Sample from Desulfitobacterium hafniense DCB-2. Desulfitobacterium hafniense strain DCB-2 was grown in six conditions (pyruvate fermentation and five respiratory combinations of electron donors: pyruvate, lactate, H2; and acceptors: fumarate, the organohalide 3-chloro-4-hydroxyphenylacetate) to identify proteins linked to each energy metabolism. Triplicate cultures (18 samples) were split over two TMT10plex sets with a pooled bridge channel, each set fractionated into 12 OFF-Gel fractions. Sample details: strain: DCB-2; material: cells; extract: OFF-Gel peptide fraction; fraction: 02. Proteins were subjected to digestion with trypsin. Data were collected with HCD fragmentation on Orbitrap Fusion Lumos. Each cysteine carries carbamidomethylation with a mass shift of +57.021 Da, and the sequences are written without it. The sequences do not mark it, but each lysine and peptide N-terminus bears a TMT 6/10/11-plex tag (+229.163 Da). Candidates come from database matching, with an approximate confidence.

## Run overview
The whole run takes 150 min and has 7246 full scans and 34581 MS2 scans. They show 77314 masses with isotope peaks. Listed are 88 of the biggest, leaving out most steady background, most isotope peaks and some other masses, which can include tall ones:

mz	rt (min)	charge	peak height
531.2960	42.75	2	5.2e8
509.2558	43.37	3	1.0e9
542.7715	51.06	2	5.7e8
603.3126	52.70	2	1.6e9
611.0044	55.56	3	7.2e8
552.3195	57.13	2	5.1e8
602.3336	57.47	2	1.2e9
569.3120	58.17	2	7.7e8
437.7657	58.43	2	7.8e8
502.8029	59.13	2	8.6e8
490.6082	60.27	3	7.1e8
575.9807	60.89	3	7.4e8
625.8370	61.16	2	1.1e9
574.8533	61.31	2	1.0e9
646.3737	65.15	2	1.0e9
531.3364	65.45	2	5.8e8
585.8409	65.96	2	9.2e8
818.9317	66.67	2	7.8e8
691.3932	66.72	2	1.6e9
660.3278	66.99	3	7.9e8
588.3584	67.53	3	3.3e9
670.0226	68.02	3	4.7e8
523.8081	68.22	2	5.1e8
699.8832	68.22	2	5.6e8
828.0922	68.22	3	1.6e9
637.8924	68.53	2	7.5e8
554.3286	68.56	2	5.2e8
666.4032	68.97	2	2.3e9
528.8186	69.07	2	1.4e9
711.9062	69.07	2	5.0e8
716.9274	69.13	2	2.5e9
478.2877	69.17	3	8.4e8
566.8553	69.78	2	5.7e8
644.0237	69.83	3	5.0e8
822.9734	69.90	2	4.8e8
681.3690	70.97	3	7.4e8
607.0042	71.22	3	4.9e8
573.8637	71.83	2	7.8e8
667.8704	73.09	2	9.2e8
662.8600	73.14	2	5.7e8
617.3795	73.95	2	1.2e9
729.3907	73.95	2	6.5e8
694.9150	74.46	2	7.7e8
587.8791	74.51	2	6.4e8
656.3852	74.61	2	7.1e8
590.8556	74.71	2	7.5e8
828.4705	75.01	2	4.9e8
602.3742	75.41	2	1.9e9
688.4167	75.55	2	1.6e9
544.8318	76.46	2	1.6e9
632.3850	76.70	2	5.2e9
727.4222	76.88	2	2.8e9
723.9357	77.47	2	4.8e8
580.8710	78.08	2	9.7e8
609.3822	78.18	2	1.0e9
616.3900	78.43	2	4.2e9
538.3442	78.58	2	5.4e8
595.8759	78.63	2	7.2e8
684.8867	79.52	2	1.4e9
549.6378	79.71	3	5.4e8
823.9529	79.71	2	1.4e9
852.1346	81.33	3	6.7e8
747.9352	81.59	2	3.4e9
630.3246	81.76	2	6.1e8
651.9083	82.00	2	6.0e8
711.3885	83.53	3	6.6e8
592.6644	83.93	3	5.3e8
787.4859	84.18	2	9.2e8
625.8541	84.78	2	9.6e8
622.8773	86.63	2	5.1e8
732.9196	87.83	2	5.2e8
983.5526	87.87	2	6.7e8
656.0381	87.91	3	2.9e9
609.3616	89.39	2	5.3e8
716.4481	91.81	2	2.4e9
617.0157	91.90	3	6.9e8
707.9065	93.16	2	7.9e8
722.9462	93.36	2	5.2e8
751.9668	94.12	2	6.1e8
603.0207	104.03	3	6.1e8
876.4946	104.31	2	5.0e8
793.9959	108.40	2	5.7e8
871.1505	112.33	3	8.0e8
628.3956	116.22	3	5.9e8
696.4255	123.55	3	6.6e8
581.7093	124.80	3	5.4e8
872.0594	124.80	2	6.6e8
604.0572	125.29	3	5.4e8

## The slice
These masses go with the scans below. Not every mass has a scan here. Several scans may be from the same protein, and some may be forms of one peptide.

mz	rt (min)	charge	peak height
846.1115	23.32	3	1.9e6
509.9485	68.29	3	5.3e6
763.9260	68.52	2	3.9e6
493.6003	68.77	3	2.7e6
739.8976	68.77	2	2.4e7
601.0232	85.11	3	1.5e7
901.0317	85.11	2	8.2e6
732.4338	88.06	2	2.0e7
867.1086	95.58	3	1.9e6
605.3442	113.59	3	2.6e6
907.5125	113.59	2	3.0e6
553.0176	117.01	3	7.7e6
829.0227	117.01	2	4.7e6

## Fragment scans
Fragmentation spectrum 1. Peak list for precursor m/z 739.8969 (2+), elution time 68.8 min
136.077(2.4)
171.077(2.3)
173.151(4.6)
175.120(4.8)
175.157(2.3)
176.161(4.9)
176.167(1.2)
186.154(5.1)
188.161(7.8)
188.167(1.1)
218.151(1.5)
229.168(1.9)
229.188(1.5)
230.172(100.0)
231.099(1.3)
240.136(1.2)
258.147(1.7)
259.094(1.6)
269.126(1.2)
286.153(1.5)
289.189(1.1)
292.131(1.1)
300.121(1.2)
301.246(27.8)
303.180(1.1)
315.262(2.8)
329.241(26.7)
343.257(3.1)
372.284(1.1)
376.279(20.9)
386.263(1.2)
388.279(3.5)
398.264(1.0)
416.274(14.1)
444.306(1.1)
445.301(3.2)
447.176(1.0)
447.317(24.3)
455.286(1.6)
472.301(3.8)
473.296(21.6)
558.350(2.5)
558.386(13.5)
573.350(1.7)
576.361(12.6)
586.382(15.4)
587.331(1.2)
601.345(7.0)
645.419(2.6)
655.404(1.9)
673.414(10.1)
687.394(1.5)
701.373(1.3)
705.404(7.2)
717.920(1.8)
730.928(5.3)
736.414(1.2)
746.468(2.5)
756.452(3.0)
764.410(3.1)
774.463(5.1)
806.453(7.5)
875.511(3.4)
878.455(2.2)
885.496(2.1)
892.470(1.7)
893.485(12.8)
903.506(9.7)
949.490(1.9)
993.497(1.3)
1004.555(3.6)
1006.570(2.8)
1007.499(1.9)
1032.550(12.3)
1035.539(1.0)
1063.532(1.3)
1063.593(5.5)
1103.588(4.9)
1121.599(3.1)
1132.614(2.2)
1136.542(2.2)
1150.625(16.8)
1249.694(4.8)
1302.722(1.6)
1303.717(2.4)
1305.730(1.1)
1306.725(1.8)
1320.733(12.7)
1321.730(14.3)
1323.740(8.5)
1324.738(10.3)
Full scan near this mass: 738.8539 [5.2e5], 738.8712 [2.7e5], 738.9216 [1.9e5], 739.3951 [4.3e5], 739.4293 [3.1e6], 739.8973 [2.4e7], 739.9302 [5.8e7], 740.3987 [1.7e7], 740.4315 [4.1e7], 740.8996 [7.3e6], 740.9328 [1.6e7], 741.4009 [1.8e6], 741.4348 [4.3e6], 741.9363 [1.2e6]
Peptide candidates: {"LEEYQGNLQR": "90%"}
Source protein: ATP-dependent protease subunit HslV (hslV, B8FRG9)
Marked peaks: imm. Y (136.08), y1 (175.12), intact tag (230.17), y2-NH3 (286.15), y2 (303.18), a1 (315.26), b1 (343.26), a2 (444.31), b2 (472.30), a3 (573.35), y5 (587.33), b3 (601.35), a4 (736.41), b4 (764.41), y7 (878.46), b5 (892.47), b6 (949.49), y8 (1007.50), a7 (1035.54), b7 (1063.53), y9 (1136.54)
Further peaks fit a co-eluting peptide: VSGLSTEEAK, charge 2, m/z 739.93; its peaks: y1 (376.28), b2 (416.27), y2 (447.32), b3 (473.30), y3 (576.36), b4 (586.38), b5 (673.41), y4 (705.40), b6 (774.46), y5 (806.45), y6 (893.49), b7 (903.51), y7 (1006.57), b8 (1032.55), y8 (1063.59), b9 (1103.59), y9 (1150.63)

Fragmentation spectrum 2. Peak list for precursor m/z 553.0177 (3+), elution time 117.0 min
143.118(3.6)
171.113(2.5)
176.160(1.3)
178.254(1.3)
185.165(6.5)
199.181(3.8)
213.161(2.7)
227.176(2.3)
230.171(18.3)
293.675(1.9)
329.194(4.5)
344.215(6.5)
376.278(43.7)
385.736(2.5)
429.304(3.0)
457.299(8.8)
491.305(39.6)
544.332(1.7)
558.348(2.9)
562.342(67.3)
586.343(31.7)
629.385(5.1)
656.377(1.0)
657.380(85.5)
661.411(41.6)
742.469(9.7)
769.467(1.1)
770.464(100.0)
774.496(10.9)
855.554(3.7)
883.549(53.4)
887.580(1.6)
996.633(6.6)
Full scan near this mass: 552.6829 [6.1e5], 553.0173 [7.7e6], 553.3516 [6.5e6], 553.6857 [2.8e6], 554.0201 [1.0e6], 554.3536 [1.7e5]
Peptide candidates: {"NLEALLIVADK": "99%"}
Source protein: ATP-dependent protease subunit HslV (hslV, B8FRG9)
Marked peaks: int. VA-CO (143.12), int. VA (171.11), int. IV-CO (185.17), int. LL-CO (199.18), int. IV (213.16), int. LL (227.18), intact tag (230.17), b1 (344.22), y1 (376.28), a2 (429.30), b2 (457.30), y2 (491.31), y3-H2O (544.33), a3 (558.35), y3 (562.34), b3 (586.34), a4 (629.39), b4 (657.38), y4 (661.41), a5 (742.47), b5 (770.46), y5 (774.50), a6 (855.55), b6 (883.55), y6 (887.58), b7 (996.63)

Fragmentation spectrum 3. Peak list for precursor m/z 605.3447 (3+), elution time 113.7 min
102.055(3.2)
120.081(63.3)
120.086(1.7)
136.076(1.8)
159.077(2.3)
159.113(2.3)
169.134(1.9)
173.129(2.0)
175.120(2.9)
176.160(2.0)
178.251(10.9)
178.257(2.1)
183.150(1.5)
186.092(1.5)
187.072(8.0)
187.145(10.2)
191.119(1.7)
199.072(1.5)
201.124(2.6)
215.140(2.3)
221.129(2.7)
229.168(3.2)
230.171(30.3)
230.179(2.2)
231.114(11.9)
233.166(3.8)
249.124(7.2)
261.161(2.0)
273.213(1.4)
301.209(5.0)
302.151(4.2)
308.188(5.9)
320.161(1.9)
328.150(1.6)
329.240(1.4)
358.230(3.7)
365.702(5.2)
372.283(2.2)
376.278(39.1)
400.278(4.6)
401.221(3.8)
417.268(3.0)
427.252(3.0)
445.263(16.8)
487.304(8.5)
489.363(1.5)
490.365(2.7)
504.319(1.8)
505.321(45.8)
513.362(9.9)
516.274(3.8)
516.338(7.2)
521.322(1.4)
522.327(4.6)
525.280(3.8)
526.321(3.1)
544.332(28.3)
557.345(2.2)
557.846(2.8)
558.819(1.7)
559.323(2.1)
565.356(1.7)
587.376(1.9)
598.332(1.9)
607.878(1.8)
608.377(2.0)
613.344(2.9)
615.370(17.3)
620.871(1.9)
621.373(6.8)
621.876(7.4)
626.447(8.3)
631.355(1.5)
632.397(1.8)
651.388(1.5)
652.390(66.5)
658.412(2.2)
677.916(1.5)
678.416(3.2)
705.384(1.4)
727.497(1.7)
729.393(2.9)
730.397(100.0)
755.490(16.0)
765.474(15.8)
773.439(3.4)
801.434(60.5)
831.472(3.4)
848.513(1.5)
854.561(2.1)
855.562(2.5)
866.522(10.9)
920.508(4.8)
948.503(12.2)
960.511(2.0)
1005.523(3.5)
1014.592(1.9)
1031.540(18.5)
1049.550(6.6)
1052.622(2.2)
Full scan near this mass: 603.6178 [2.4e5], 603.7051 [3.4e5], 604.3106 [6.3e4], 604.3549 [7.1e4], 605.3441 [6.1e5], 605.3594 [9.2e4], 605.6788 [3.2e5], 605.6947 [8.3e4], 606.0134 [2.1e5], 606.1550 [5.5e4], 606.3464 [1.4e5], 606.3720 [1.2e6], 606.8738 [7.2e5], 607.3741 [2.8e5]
Peptide candidates: {"AGSVADAFTLFEK": "99%"}
Source protein: ATP-dependent protease subunit HslV (hslV, B8FRG9)
Marked peaks: imm. E (102.06), imm. F (120.08), int. AD-CO (159.08), int. AD (187.07), int. TL-CO (187.15), int. TL (215.14), int. FT-CO (221.13), intact tag (230.17), int. FT-H2O (231.11), int. LF-CO (233.17), int. FT (249.12), int. LF (261.16), a1 (273.21), b1 (301.21), int. AFT-H2O (302.15), int. AFT (320.16), b2 (358.23), y1 (376.28), a3 (417.27), b3-H2O (427.25), b3 (445.26), y2 (505.32), a4 (516.34), b4-H2O (526.32), b4 (544.33), a5 (587.38), b5 (615.37), y3 (652.39), b6 (730.40), y4 (765.47), a7 (773.44), b7 (801.43), y5-H2O (848.51), y5 (866.52), a8 (920.51), b8 (948.50), b9-H2O (1031.54), b9 (1049.55)

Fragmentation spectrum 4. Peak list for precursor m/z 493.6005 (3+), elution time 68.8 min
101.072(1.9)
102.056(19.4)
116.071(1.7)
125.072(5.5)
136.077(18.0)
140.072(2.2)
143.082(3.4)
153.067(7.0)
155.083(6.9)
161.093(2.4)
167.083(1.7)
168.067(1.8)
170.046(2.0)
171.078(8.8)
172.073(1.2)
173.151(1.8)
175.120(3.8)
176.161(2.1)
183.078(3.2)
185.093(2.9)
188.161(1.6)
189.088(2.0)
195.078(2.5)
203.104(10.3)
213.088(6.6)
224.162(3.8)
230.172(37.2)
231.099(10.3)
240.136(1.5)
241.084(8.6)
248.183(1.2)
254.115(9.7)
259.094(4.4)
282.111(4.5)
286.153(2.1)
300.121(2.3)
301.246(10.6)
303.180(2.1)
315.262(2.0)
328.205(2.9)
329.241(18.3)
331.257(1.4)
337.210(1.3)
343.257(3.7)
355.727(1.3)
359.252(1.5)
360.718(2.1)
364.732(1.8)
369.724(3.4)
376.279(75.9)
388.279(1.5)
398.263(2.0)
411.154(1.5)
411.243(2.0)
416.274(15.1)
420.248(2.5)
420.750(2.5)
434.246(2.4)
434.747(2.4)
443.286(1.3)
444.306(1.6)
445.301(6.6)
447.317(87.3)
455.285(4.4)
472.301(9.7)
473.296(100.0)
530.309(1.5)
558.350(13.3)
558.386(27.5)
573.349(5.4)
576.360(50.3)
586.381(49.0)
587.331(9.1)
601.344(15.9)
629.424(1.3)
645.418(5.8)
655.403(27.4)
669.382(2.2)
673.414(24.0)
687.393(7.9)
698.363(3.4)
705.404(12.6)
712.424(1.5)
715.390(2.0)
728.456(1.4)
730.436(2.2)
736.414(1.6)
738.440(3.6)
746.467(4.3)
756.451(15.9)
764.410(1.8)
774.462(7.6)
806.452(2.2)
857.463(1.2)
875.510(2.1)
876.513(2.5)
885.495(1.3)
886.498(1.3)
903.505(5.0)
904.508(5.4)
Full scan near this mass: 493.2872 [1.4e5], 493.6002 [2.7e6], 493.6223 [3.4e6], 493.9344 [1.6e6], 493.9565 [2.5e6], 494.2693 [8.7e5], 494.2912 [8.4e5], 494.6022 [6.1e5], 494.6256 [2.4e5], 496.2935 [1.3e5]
The same neutral mass as scan 1, at another charge and at about the same time. Shared peaks include scan 1's b1, b2, b3, b4, y1, y2 and y5.
Peptide candidates: {"LEEYQGNLQR": "90%"}
Source protein: ATP-dependent protease subunit HslV (hslV, B8FRG9)
Marked peaks: imm. Q (101.07), imm. E (102.06), imm. Y (136.08), y1 (175.12), intact tag (230.17), y2-NH3 (286.15), y2 (303.18), a1 (315.26), b1 (343.26), a2 (444.31), b2 (472.30), y4 (530.31), a3 (573.35), y5 (587.33), b3 (601.34), y6-NH3 (698.36), y6 (715.39), a4 (736.41), b4 (764.41)
Further peaks fit a co-eluting peptide: VSGLSTEEAK, charge 3, m/z 493.62; its peaks: y1 (376.28), b2 (416.27), y2 (447.32), b3 (473.30), y3 (576.36), b4 (586.38), b5 (673.41), y4 (705.40), b6 (774.46), y5 (806.45), b7 (903.51)

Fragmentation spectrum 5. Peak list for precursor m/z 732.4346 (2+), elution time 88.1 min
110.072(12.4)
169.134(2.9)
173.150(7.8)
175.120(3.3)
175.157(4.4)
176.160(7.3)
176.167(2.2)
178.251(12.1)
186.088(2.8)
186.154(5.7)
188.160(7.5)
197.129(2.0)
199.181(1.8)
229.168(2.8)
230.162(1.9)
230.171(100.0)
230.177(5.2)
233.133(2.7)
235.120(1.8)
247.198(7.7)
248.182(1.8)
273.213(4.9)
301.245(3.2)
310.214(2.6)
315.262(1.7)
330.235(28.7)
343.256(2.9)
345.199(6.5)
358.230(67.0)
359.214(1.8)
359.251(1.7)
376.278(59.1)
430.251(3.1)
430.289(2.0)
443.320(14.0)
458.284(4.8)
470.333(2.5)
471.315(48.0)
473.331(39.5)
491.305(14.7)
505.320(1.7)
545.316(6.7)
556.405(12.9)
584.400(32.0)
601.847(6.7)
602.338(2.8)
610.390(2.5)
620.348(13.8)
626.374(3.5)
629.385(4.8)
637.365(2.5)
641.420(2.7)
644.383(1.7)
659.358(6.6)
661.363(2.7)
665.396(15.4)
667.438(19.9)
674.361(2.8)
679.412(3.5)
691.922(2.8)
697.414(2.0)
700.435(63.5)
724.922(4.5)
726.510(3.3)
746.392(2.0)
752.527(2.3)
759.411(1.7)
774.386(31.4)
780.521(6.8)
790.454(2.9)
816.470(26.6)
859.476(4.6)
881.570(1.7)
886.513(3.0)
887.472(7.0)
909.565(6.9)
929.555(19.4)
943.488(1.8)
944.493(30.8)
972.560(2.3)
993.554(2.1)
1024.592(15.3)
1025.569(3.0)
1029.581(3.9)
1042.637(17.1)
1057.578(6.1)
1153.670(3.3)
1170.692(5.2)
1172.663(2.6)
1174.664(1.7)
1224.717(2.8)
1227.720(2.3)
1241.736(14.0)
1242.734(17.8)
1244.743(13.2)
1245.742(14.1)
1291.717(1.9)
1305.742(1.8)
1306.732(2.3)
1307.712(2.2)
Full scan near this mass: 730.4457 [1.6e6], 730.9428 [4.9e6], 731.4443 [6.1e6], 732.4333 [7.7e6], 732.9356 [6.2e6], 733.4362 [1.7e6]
Peptide candidates: {"QLLM[Oxidation]LEDK": "99%"}
Source protein: Uncharacterized protein (Dhaf_1263, B8G1A5)
Marked peaks: intact tag (230.17), a1 (330.24), b1 (358.23), y1-NH3 (359.25), y1 (376.28), a2 (443.32), b2 (471.32), y2 (491.31), a3 (556.41), b3 (584.40), y3-H2O (602.34), y3 (620.35), b4-CH4SO (667.44), p-CH4SO^2+ (700.44), b5-CH4SO (780.52), y5-CH4SO (816.47), b6-CH4SO (909.57), y6-CH4SO (929.56), y6 (993.55), b7-CH4SO (1024.59), y7-CH4SO (1042.64)

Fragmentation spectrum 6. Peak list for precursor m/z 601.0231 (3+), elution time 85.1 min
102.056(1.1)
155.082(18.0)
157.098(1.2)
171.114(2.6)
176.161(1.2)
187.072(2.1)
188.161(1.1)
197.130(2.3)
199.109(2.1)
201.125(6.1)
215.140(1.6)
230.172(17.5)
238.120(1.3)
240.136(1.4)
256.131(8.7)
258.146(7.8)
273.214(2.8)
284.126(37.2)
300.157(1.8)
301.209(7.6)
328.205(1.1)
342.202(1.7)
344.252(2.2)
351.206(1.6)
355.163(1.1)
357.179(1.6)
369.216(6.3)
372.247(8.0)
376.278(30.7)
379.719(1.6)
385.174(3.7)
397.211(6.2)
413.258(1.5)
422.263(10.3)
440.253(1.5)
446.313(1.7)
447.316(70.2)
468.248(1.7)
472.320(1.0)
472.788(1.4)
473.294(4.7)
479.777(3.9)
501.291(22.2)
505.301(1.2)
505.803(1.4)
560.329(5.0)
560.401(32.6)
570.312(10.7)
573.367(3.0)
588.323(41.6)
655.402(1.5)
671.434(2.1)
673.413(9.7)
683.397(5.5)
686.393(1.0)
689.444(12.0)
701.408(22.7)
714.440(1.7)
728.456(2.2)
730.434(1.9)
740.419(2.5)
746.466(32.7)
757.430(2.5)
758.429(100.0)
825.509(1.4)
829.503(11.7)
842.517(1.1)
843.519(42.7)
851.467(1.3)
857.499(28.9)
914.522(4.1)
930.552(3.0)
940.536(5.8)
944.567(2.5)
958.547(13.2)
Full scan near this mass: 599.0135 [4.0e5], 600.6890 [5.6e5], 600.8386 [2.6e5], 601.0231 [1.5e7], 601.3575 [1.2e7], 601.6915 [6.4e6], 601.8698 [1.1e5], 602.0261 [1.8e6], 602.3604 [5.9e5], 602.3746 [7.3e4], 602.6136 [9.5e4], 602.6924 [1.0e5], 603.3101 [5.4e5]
Peptide candidates: {"AAESLGVTPGEIAK": "99%"}
Source protein: YbaK/prolyl-tRNA synthetase associated region (Dhaf_4290, B8FUM5)
Marked peaks: imm. E (102.06), int. PG (155.08), int. GV (157.10), int. LG (171.11), int. GE (187.07), int. TP (199.11), int. SL (201.13), intact tag (230.17), int. TPG-H2O (238.12), int. SLG-H2O (240.14), int. TPG (256.13), int. SLG (258.15), a1 (273.21), int. PGE (284.13), int. GEI (300.16), b1 (301.21), a2 (344.25), b2 (372.25), y1 (376.28), int. TPGE (385.17), int. PGEI (397.21), y6-H2O^2+ (413.26), y6^2+ (422.26), y2 (447.32), int. PGEIA (468.25), y7^2+ (472.79), a3 (473.29), b3 (501.29), a4 (560.33), y3 (560.40), b4-H2O (570.31), b4 (588.32), y4-H2O (671.43), a5 (673.41), b5-H2O (683.40), y4 (689.44), b5 (701.41), y5-H2O (728.46), a6 (730.43), b6-H2O (740.42), y5 (746.47), b6 (758.43), y6-H2O (825.51), a7 (829.50), y6 (843.52), b7 (857.50), a8 (930.55), b8-H2O (940.54), y7 (944.57), b8 (958.55)

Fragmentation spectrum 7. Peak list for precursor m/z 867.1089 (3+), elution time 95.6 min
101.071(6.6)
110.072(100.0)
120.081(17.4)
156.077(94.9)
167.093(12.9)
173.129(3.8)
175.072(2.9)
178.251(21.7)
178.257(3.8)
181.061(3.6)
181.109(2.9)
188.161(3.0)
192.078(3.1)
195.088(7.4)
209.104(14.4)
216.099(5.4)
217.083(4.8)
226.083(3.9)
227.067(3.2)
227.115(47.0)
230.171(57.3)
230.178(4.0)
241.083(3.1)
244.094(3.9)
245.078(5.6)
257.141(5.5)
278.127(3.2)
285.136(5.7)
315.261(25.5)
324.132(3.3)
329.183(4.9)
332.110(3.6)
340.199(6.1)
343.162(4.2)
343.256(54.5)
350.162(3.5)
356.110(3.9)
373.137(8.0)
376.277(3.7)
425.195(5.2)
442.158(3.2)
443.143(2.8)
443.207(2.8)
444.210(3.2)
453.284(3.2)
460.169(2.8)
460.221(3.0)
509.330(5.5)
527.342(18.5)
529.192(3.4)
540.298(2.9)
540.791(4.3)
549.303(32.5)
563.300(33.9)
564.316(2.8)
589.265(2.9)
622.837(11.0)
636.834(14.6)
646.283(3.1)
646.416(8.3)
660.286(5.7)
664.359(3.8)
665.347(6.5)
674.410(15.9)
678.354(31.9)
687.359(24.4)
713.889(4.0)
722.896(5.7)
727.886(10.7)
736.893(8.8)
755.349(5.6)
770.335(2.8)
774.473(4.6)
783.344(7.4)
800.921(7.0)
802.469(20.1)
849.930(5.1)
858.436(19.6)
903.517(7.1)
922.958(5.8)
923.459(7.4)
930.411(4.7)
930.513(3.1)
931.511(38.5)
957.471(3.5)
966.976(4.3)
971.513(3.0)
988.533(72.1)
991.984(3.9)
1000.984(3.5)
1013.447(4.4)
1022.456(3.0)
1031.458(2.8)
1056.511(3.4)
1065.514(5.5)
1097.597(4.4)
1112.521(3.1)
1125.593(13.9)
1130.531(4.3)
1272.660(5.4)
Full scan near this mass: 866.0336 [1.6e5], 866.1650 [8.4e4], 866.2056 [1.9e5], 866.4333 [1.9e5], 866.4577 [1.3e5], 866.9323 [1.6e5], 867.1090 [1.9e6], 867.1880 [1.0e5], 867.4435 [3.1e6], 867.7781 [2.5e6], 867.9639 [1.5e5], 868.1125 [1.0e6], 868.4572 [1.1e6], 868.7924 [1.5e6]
Peptide candidates: {"LPSFQEGHFTVQDESSQLIAH": "99%"}
Source protein: 16S rRNA (cytosine(967)-C(5))-methyltransferase (Dhaf_3851, B8FS79)
Marked peaks: imm. Q (101.07), imm. H (110.07), imm. F (120.08), y1 (156.08), int. GH-CO (167.09), int. SS (175.07), int. GH (195.09), y2-H2O (209.10), int. SQ (216.10), int. ES (217.08), int. DE-H2O (227.07), y2 (227.12), intact tag (230.17), int. QD (244.09), int. DE (245.08), int. HF-CO (257.14), int. HF (285.14), a1 (315.26), int. EGH (324.13), int. TVQ (329.18), int. DES (332.11), y3 (340.20), int. VQD (343.16), b1 (343.26), int. QDE (373.14), int. GHFT (443.21), int. TVQD (444.21), y4 (453.28), int. QDES (460.17), int. PSFQ (460.22), b3-H2O (509.33), b3 (527.34), b8^2+ (563.30), y5-NH3 (564.32), int. PSFQE (589.27), b9^2+ (636.83), int. PSFQEG (646.28), a4 (646.42), b4 (674.41), b10-H2O^2+ (678.35), b10^2+ (687.36), b11-H2O^2+ (727.89), b11^2+ (736.89), a5 (774.47), b12^2+ (800.92), b5 (802.47), b13-NH3^2+ (849.93), b13^2+ (858.44), a6 (903.52), b14^2+ (922.96), b14^2+ 13C (923.46), b6 (931.51), b15-H2O^2+ (957.47), b7-NH3 (971.51), b7 (988.53), b16-H2O^2+ (1000.98), b17-NH3^2+ (1065.51), a8 (1097.60), b8 (1125.59), b9 (1272.66)

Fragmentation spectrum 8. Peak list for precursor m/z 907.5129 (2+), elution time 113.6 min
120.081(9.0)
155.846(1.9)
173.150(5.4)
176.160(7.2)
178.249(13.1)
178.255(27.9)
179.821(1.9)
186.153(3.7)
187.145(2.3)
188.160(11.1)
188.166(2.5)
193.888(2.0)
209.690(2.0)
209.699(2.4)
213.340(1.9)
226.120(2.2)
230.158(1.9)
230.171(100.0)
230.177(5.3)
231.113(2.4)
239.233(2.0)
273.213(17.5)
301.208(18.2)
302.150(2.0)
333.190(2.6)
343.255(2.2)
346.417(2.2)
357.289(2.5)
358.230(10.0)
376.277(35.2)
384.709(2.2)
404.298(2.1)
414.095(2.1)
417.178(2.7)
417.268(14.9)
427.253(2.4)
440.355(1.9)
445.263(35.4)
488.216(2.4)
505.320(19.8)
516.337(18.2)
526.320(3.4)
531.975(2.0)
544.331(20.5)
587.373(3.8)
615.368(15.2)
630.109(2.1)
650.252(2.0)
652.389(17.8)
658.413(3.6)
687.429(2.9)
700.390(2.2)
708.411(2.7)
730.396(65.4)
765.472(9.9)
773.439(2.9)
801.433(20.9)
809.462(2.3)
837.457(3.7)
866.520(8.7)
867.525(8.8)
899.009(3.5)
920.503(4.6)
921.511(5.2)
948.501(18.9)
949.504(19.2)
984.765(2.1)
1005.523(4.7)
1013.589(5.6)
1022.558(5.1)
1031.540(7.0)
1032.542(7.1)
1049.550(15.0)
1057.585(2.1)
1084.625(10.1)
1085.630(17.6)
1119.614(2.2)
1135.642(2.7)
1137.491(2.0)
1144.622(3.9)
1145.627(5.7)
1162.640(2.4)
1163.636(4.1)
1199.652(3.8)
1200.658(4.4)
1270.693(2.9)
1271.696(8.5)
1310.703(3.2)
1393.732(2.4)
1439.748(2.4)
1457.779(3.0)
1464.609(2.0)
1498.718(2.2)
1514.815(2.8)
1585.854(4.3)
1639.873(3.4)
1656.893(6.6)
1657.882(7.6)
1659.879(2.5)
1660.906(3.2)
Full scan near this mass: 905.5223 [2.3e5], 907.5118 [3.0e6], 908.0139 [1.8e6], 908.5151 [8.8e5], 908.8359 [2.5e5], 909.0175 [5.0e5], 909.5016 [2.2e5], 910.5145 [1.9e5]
The same neutral mass as scan 3, at another charge and at about the same time. Shared peaks include that scan's b7, b8, b9, y1, y2, y3, y4 and y5.
Peptide candidates: {"AGSVADAFTLFEK": "99%"}
Source protein: ATP-dependent protease subunit HslV (hslV, B8FRG9)
Marked peaks: imm. F (120.08), intact tag (230.17), a1 (273.21), b1 (301.21), b2 (358.23), y1 (376.28), a3 (417.27), b3-H2O (427.25), b3 (445.26), y2 (505.32), a4 (516.34), b4-H2O (526.32), b4 (544.33), a5 (587.37), b5 (615.37), y3 (652.39), b6 (730.40), y4 (765.47), a7 (773.44), b7 (801.43), y5 (866.52), y5 13C (867.53), a8 (920.50), a8 13C (921.51), b8 (948.50), b8 13C (949.50), y6 (1013.59), b9-H2O (1031.54), b9-H2O 13C (1032.54), b9 (1049.55), y7 (1084.63), b10-H2O (1144.62), b10 (1162.64), y8 (1199.65), y8 13C (1200.66), y9 (1270.69)

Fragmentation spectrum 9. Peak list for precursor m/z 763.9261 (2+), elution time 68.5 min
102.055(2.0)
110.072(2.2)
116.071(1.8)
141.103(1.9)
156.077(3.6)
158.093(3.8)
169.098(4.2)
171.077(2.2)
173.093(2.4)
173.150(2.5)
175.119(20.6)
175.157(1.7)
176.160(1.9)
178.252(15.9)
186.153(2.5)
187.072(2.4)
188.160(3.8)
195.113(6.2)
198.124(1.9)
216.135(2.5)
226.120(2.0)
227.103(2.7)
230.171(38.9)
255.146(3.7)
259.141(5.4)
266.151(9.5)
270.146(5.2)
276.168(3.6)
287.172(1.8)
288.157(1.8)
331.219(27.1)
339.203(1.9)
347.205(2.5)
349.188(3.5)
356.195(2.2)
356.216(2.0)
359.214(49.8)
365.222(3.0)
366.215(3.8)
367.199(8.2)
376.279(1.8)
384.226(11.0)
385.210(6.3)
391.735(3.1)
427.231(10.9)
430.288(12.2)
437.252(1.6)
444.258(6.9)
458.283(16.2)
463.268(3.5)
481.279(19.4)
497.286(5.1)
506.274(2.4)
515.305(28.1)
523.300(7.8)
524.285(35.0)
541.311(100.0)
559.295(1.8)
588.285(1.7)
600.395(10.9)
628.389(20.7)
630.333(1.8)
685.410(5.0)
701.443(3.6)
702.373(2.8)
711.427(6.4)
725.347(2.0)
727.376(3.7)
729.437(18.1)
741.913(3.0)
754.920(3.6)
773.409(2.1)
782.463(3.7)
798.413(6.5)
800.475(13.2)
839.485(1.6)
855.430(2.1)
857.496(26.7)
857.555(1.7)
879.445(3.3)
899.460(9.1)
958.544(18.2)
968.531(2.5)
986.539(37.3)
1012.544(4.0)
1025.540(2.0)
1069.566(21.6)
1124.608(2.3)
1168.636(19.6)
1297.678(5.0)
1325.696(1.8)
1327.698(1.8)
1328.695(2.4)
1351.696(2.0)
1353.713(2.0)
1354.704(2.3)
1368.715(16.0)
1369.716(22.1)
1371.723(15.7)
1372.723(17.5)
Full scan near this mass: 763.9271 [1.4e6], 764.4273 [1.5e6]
Peptide candidates: {"EVGLTAGEPPATR": "99%"}
Source protein: Peptidase C14, ICE, catalytic subunit p20, active site (Dhaf_4147, B8FTR3)
Marked peaks: imm. E (102.06), int. PA-CO (141.10), y1-NH3 (158.09), int. PA (169.10), int. TA (173.09), y1 (175.12), int. GE (187.07), int. PP (195.11), int. EP (227.10), intact tag (230.17), y2-NH3 (259.14), int. PPA (266.15), int. PAT (270.15), y2 (276.17), a1 (331.22), y3 (347.21), b1 (359.21), int. PPAT (367.20), y4-NH3 (427.23), a2 (430.29), y4 (444.26), b2 (458.28), b3 (515.31), y5-H2O (523.30), y5-NH3 (524.29), y5 (541.31), a4 (600.40), b4 (628.39), a5 (701.44), b5-H2O (711.43), y7 (727.38), b5 (729.44), p-H2O^2+ (754.92), b6-H2O (782.46), y8 (798.41), b6 (800.48), b7-H2O (839.49), b7 (857.50), y9 (899.46), a8 (958.54), b8-H2O (968.53), b8 (986.54), y10 (1012.54), y11 (1069.57), y12 (1168.64)

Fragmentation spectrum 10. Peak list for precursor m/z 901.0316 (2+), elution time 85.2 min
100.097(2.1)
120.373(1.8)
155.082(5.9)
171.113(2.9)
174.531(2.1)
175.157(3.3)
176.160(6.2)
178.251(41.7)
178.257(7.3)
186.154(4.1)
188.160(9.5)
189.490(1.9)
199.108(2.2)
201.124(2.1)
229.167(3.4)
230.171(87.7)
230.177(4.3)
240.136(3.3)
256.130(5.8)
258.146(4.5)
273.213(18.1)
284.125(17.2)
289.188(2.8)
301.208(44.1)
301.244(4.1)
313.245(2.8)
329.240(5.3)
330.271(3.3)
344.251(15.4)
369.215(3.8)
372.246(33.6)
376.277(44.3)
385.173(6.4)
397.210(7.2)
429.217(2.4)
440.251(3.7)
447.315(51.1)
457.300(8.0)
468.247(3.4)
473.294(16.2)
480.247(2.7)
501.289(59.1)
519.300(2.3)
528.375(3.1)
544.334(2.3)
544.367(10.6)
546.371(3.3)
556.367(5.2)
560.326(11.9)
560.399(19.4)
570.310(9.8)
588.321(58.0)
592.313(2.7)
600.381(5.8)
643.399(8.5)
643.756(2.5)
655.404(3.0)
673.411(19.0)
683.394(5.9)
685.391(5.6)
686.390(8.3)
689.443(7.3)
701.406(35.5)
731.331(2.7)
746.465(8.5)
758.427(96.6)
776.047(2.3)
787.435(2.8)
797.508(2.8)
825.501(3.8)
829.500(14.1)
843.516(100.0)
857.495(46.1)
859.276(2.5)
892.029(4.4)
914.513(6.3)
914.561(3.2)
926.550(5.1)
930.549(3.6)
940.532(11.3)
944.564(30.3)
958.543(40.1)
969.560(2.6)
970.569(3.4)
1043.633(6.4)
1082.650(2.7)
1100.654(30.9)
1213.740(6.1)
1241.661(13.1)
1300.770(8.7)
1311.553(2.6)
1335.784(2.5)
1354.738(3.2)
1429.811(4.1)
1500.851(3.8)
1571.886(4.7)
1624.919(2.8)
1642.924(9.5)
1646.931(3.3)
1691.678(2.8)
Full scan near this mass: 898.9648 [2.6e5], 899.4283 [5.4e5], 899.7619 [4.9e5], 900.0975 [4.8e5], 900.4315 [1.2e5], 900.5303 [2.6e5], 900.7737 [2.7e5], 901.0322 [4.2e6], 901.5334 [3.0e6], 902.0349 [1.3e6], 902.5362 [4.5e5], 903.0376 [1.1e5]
The same neutral mass as scan 6, at another charge and at about the same time. Shared peaks include scan 6's b8, y1, y2, y3, y4, y5, y6 and y7.
Peptide candidates: {"AAESLGVTPGEIAK": "99%"}
Source protein: YbaK/prolyl-tRNA synthetase associated region (Dhaf_4290, B8FUM5)
Marked peaks: int. PG (155.08), int. LG (171.11), int. TP (199.11), int. SL (201.12), intact tag (230.17), int. SLG-H2O (240.14), int. TPG (256.13), int. SLG (258.15), a1 (273.21), int. PGE (284.13), b1 (301.21), a2 (344.25), b2 (372.25), y1 (376.28), int. TPGE (385.17), int. PGEI (397.21), y2 (447.32), int. PGEIA (468.25), a3 (473.29), b3 (501.29), a4 (560.33), y3 (560.40), b4-H2O (570.31), b4 (588.32), a5 (673.41), b5-H2O (683.39), y4 (689.44), b5 (701.41), y5 (746.47), b6 (758.43), y6-H2O (825.50), a7 (829.50), y6 (843.52), b7 (857.50), p-H2O^2+ (892.03), y7-H2O (926.55), a8 (930.55), b8-H2O (940.53), y7 (944.56), b8 (958.54), y8 (1043.63), y9-H2O (1082.65), y9 (1100.65), y10 (1213.74), b11 (1241.66), y11 (1300.77), b12 (1354.74), y12 (1429.81), y13 (1500.85)

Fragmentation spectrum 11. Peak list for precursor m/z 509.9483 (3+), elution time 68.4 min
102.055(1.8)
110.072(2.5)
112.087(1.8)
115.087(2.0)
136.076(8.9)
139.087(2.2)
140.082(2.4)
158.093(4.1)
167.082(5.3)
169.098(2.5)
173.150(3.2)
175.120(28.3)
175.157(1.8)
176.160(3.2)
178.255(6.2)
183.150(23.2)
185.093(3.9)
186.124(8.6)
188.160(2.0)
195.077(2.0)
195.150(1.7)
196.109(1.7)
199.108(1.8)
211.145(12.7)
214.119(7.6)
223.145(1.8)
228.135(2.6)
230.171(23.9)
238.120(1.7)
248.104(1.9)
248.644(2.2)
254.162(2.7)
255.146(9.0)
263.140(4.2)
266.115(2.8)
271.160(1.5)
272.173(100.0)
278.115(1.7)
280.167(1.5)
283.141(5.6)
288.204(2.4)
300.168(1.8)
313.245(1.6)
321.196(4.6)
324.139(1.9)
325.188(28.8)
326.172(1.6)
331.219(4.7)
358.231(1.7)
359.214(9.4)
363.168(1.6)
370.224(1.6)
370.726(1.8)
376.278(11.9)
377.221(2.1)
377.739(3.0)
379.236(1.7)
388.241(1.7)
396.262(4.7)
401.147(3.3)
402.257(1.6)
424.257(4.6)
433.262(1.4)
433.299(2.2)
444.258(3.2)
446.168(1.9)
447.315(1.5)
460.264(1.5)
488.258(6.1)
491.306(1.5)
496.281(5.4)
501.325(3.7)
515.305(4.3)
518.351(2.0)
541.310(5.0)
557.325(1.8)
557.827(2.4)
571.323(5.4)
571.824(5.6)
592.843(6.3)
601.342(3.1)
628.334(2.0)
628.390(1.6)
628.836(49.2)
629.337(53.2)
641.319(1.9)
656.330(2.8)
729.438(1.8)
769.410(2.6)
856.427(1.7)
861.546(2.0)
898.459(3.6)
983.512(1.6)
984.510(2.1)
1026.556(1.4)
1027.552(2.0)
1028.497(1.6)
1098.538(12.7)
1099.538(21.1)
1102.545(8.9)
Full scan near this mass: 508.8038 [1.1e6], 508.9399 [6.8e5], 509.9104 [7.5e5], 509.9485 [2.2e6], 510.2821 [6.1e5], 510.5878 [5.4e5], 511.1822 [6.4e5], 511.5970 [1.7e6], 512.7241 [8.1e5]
Peptide candidates: {"EVGLTAGEPPATR via the M+1 peak": "35%"}
Source protein: Peptidase C14, ICE, catalytic subunit p20, active site (Dhaf_4147, B8FTR3), if the peptide is right
Marked peaks: imm. E (102.06), imm. R-NH3 (112.09), y1-NH3 (158.09), y1 (175.12), y4-NH3^2+ (214.12), intact tag (230.17), y5^2+ (271.16), a1 (331.22), b1 (359.21), y4 (444.26), b3 (515.31), y5 (541.31), b4 (628.39), b5 (729.44)

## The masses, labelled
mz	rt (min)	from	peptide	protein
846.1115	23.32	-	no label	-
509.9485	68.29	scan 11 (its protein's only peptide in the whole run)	EVGLTAGEPPATR via the M+1 peak (only a guess)	Peptidase C14, ICE, catalytic subunit p20, active site (B8FTR3), if the peptide is right (rests on one peptide)
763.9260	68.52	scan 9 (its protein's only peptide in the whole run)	EVGLTAGEPPATR	Peptidase C14, ICE, catalytic subunit p20, active site (B8FTR3) (rests on one peptide)
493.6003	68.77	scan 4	LEEYQGNLQR	hslV
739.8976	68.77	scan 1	LEEYQGNLQR	hslV
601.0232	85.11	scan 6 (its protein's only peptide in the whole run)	AAESLGVTPGEIAK	YbaK/prolyl-tRNA synthetase associated region (B8FUM5) (rests on one peptide)
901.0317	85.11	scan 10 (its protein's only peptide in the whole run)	AAESLGVTPGEIAK	YbaK/prolyl-tRNA synthetase associated region (B8FUM5) (rests on one peptide)
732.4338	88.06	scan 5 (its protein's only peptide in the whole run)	QLLM[Oxidation]LEDK	Uncharacterized protein (B8G1A5) (rests on one peptide)
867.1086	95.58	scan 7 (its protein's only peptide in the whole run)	LPSFQEGHFTVQDESSQLIAH	16S rRNA (cytosine(967)-C(5))-methyltransferase (B8FS79) (rests on one peptide)
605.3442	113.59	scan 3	AGSVADAFTLFEK	hslV
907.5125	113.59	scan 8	AGSVADAFTLFEK	hslV
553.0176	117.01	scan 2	NLEALLIVADK	hslV
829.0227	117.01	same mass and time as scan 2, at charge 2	NLEALLIVADK	hslV

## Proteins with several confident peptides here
- Scans 1, 2, 3, 4 and 8: 3 peptides of ATP-dependent protease subunit HslV (hslV, B8FRG9). These scans cover residues 52-64, 69-78 and 95-105 of its 176 residues.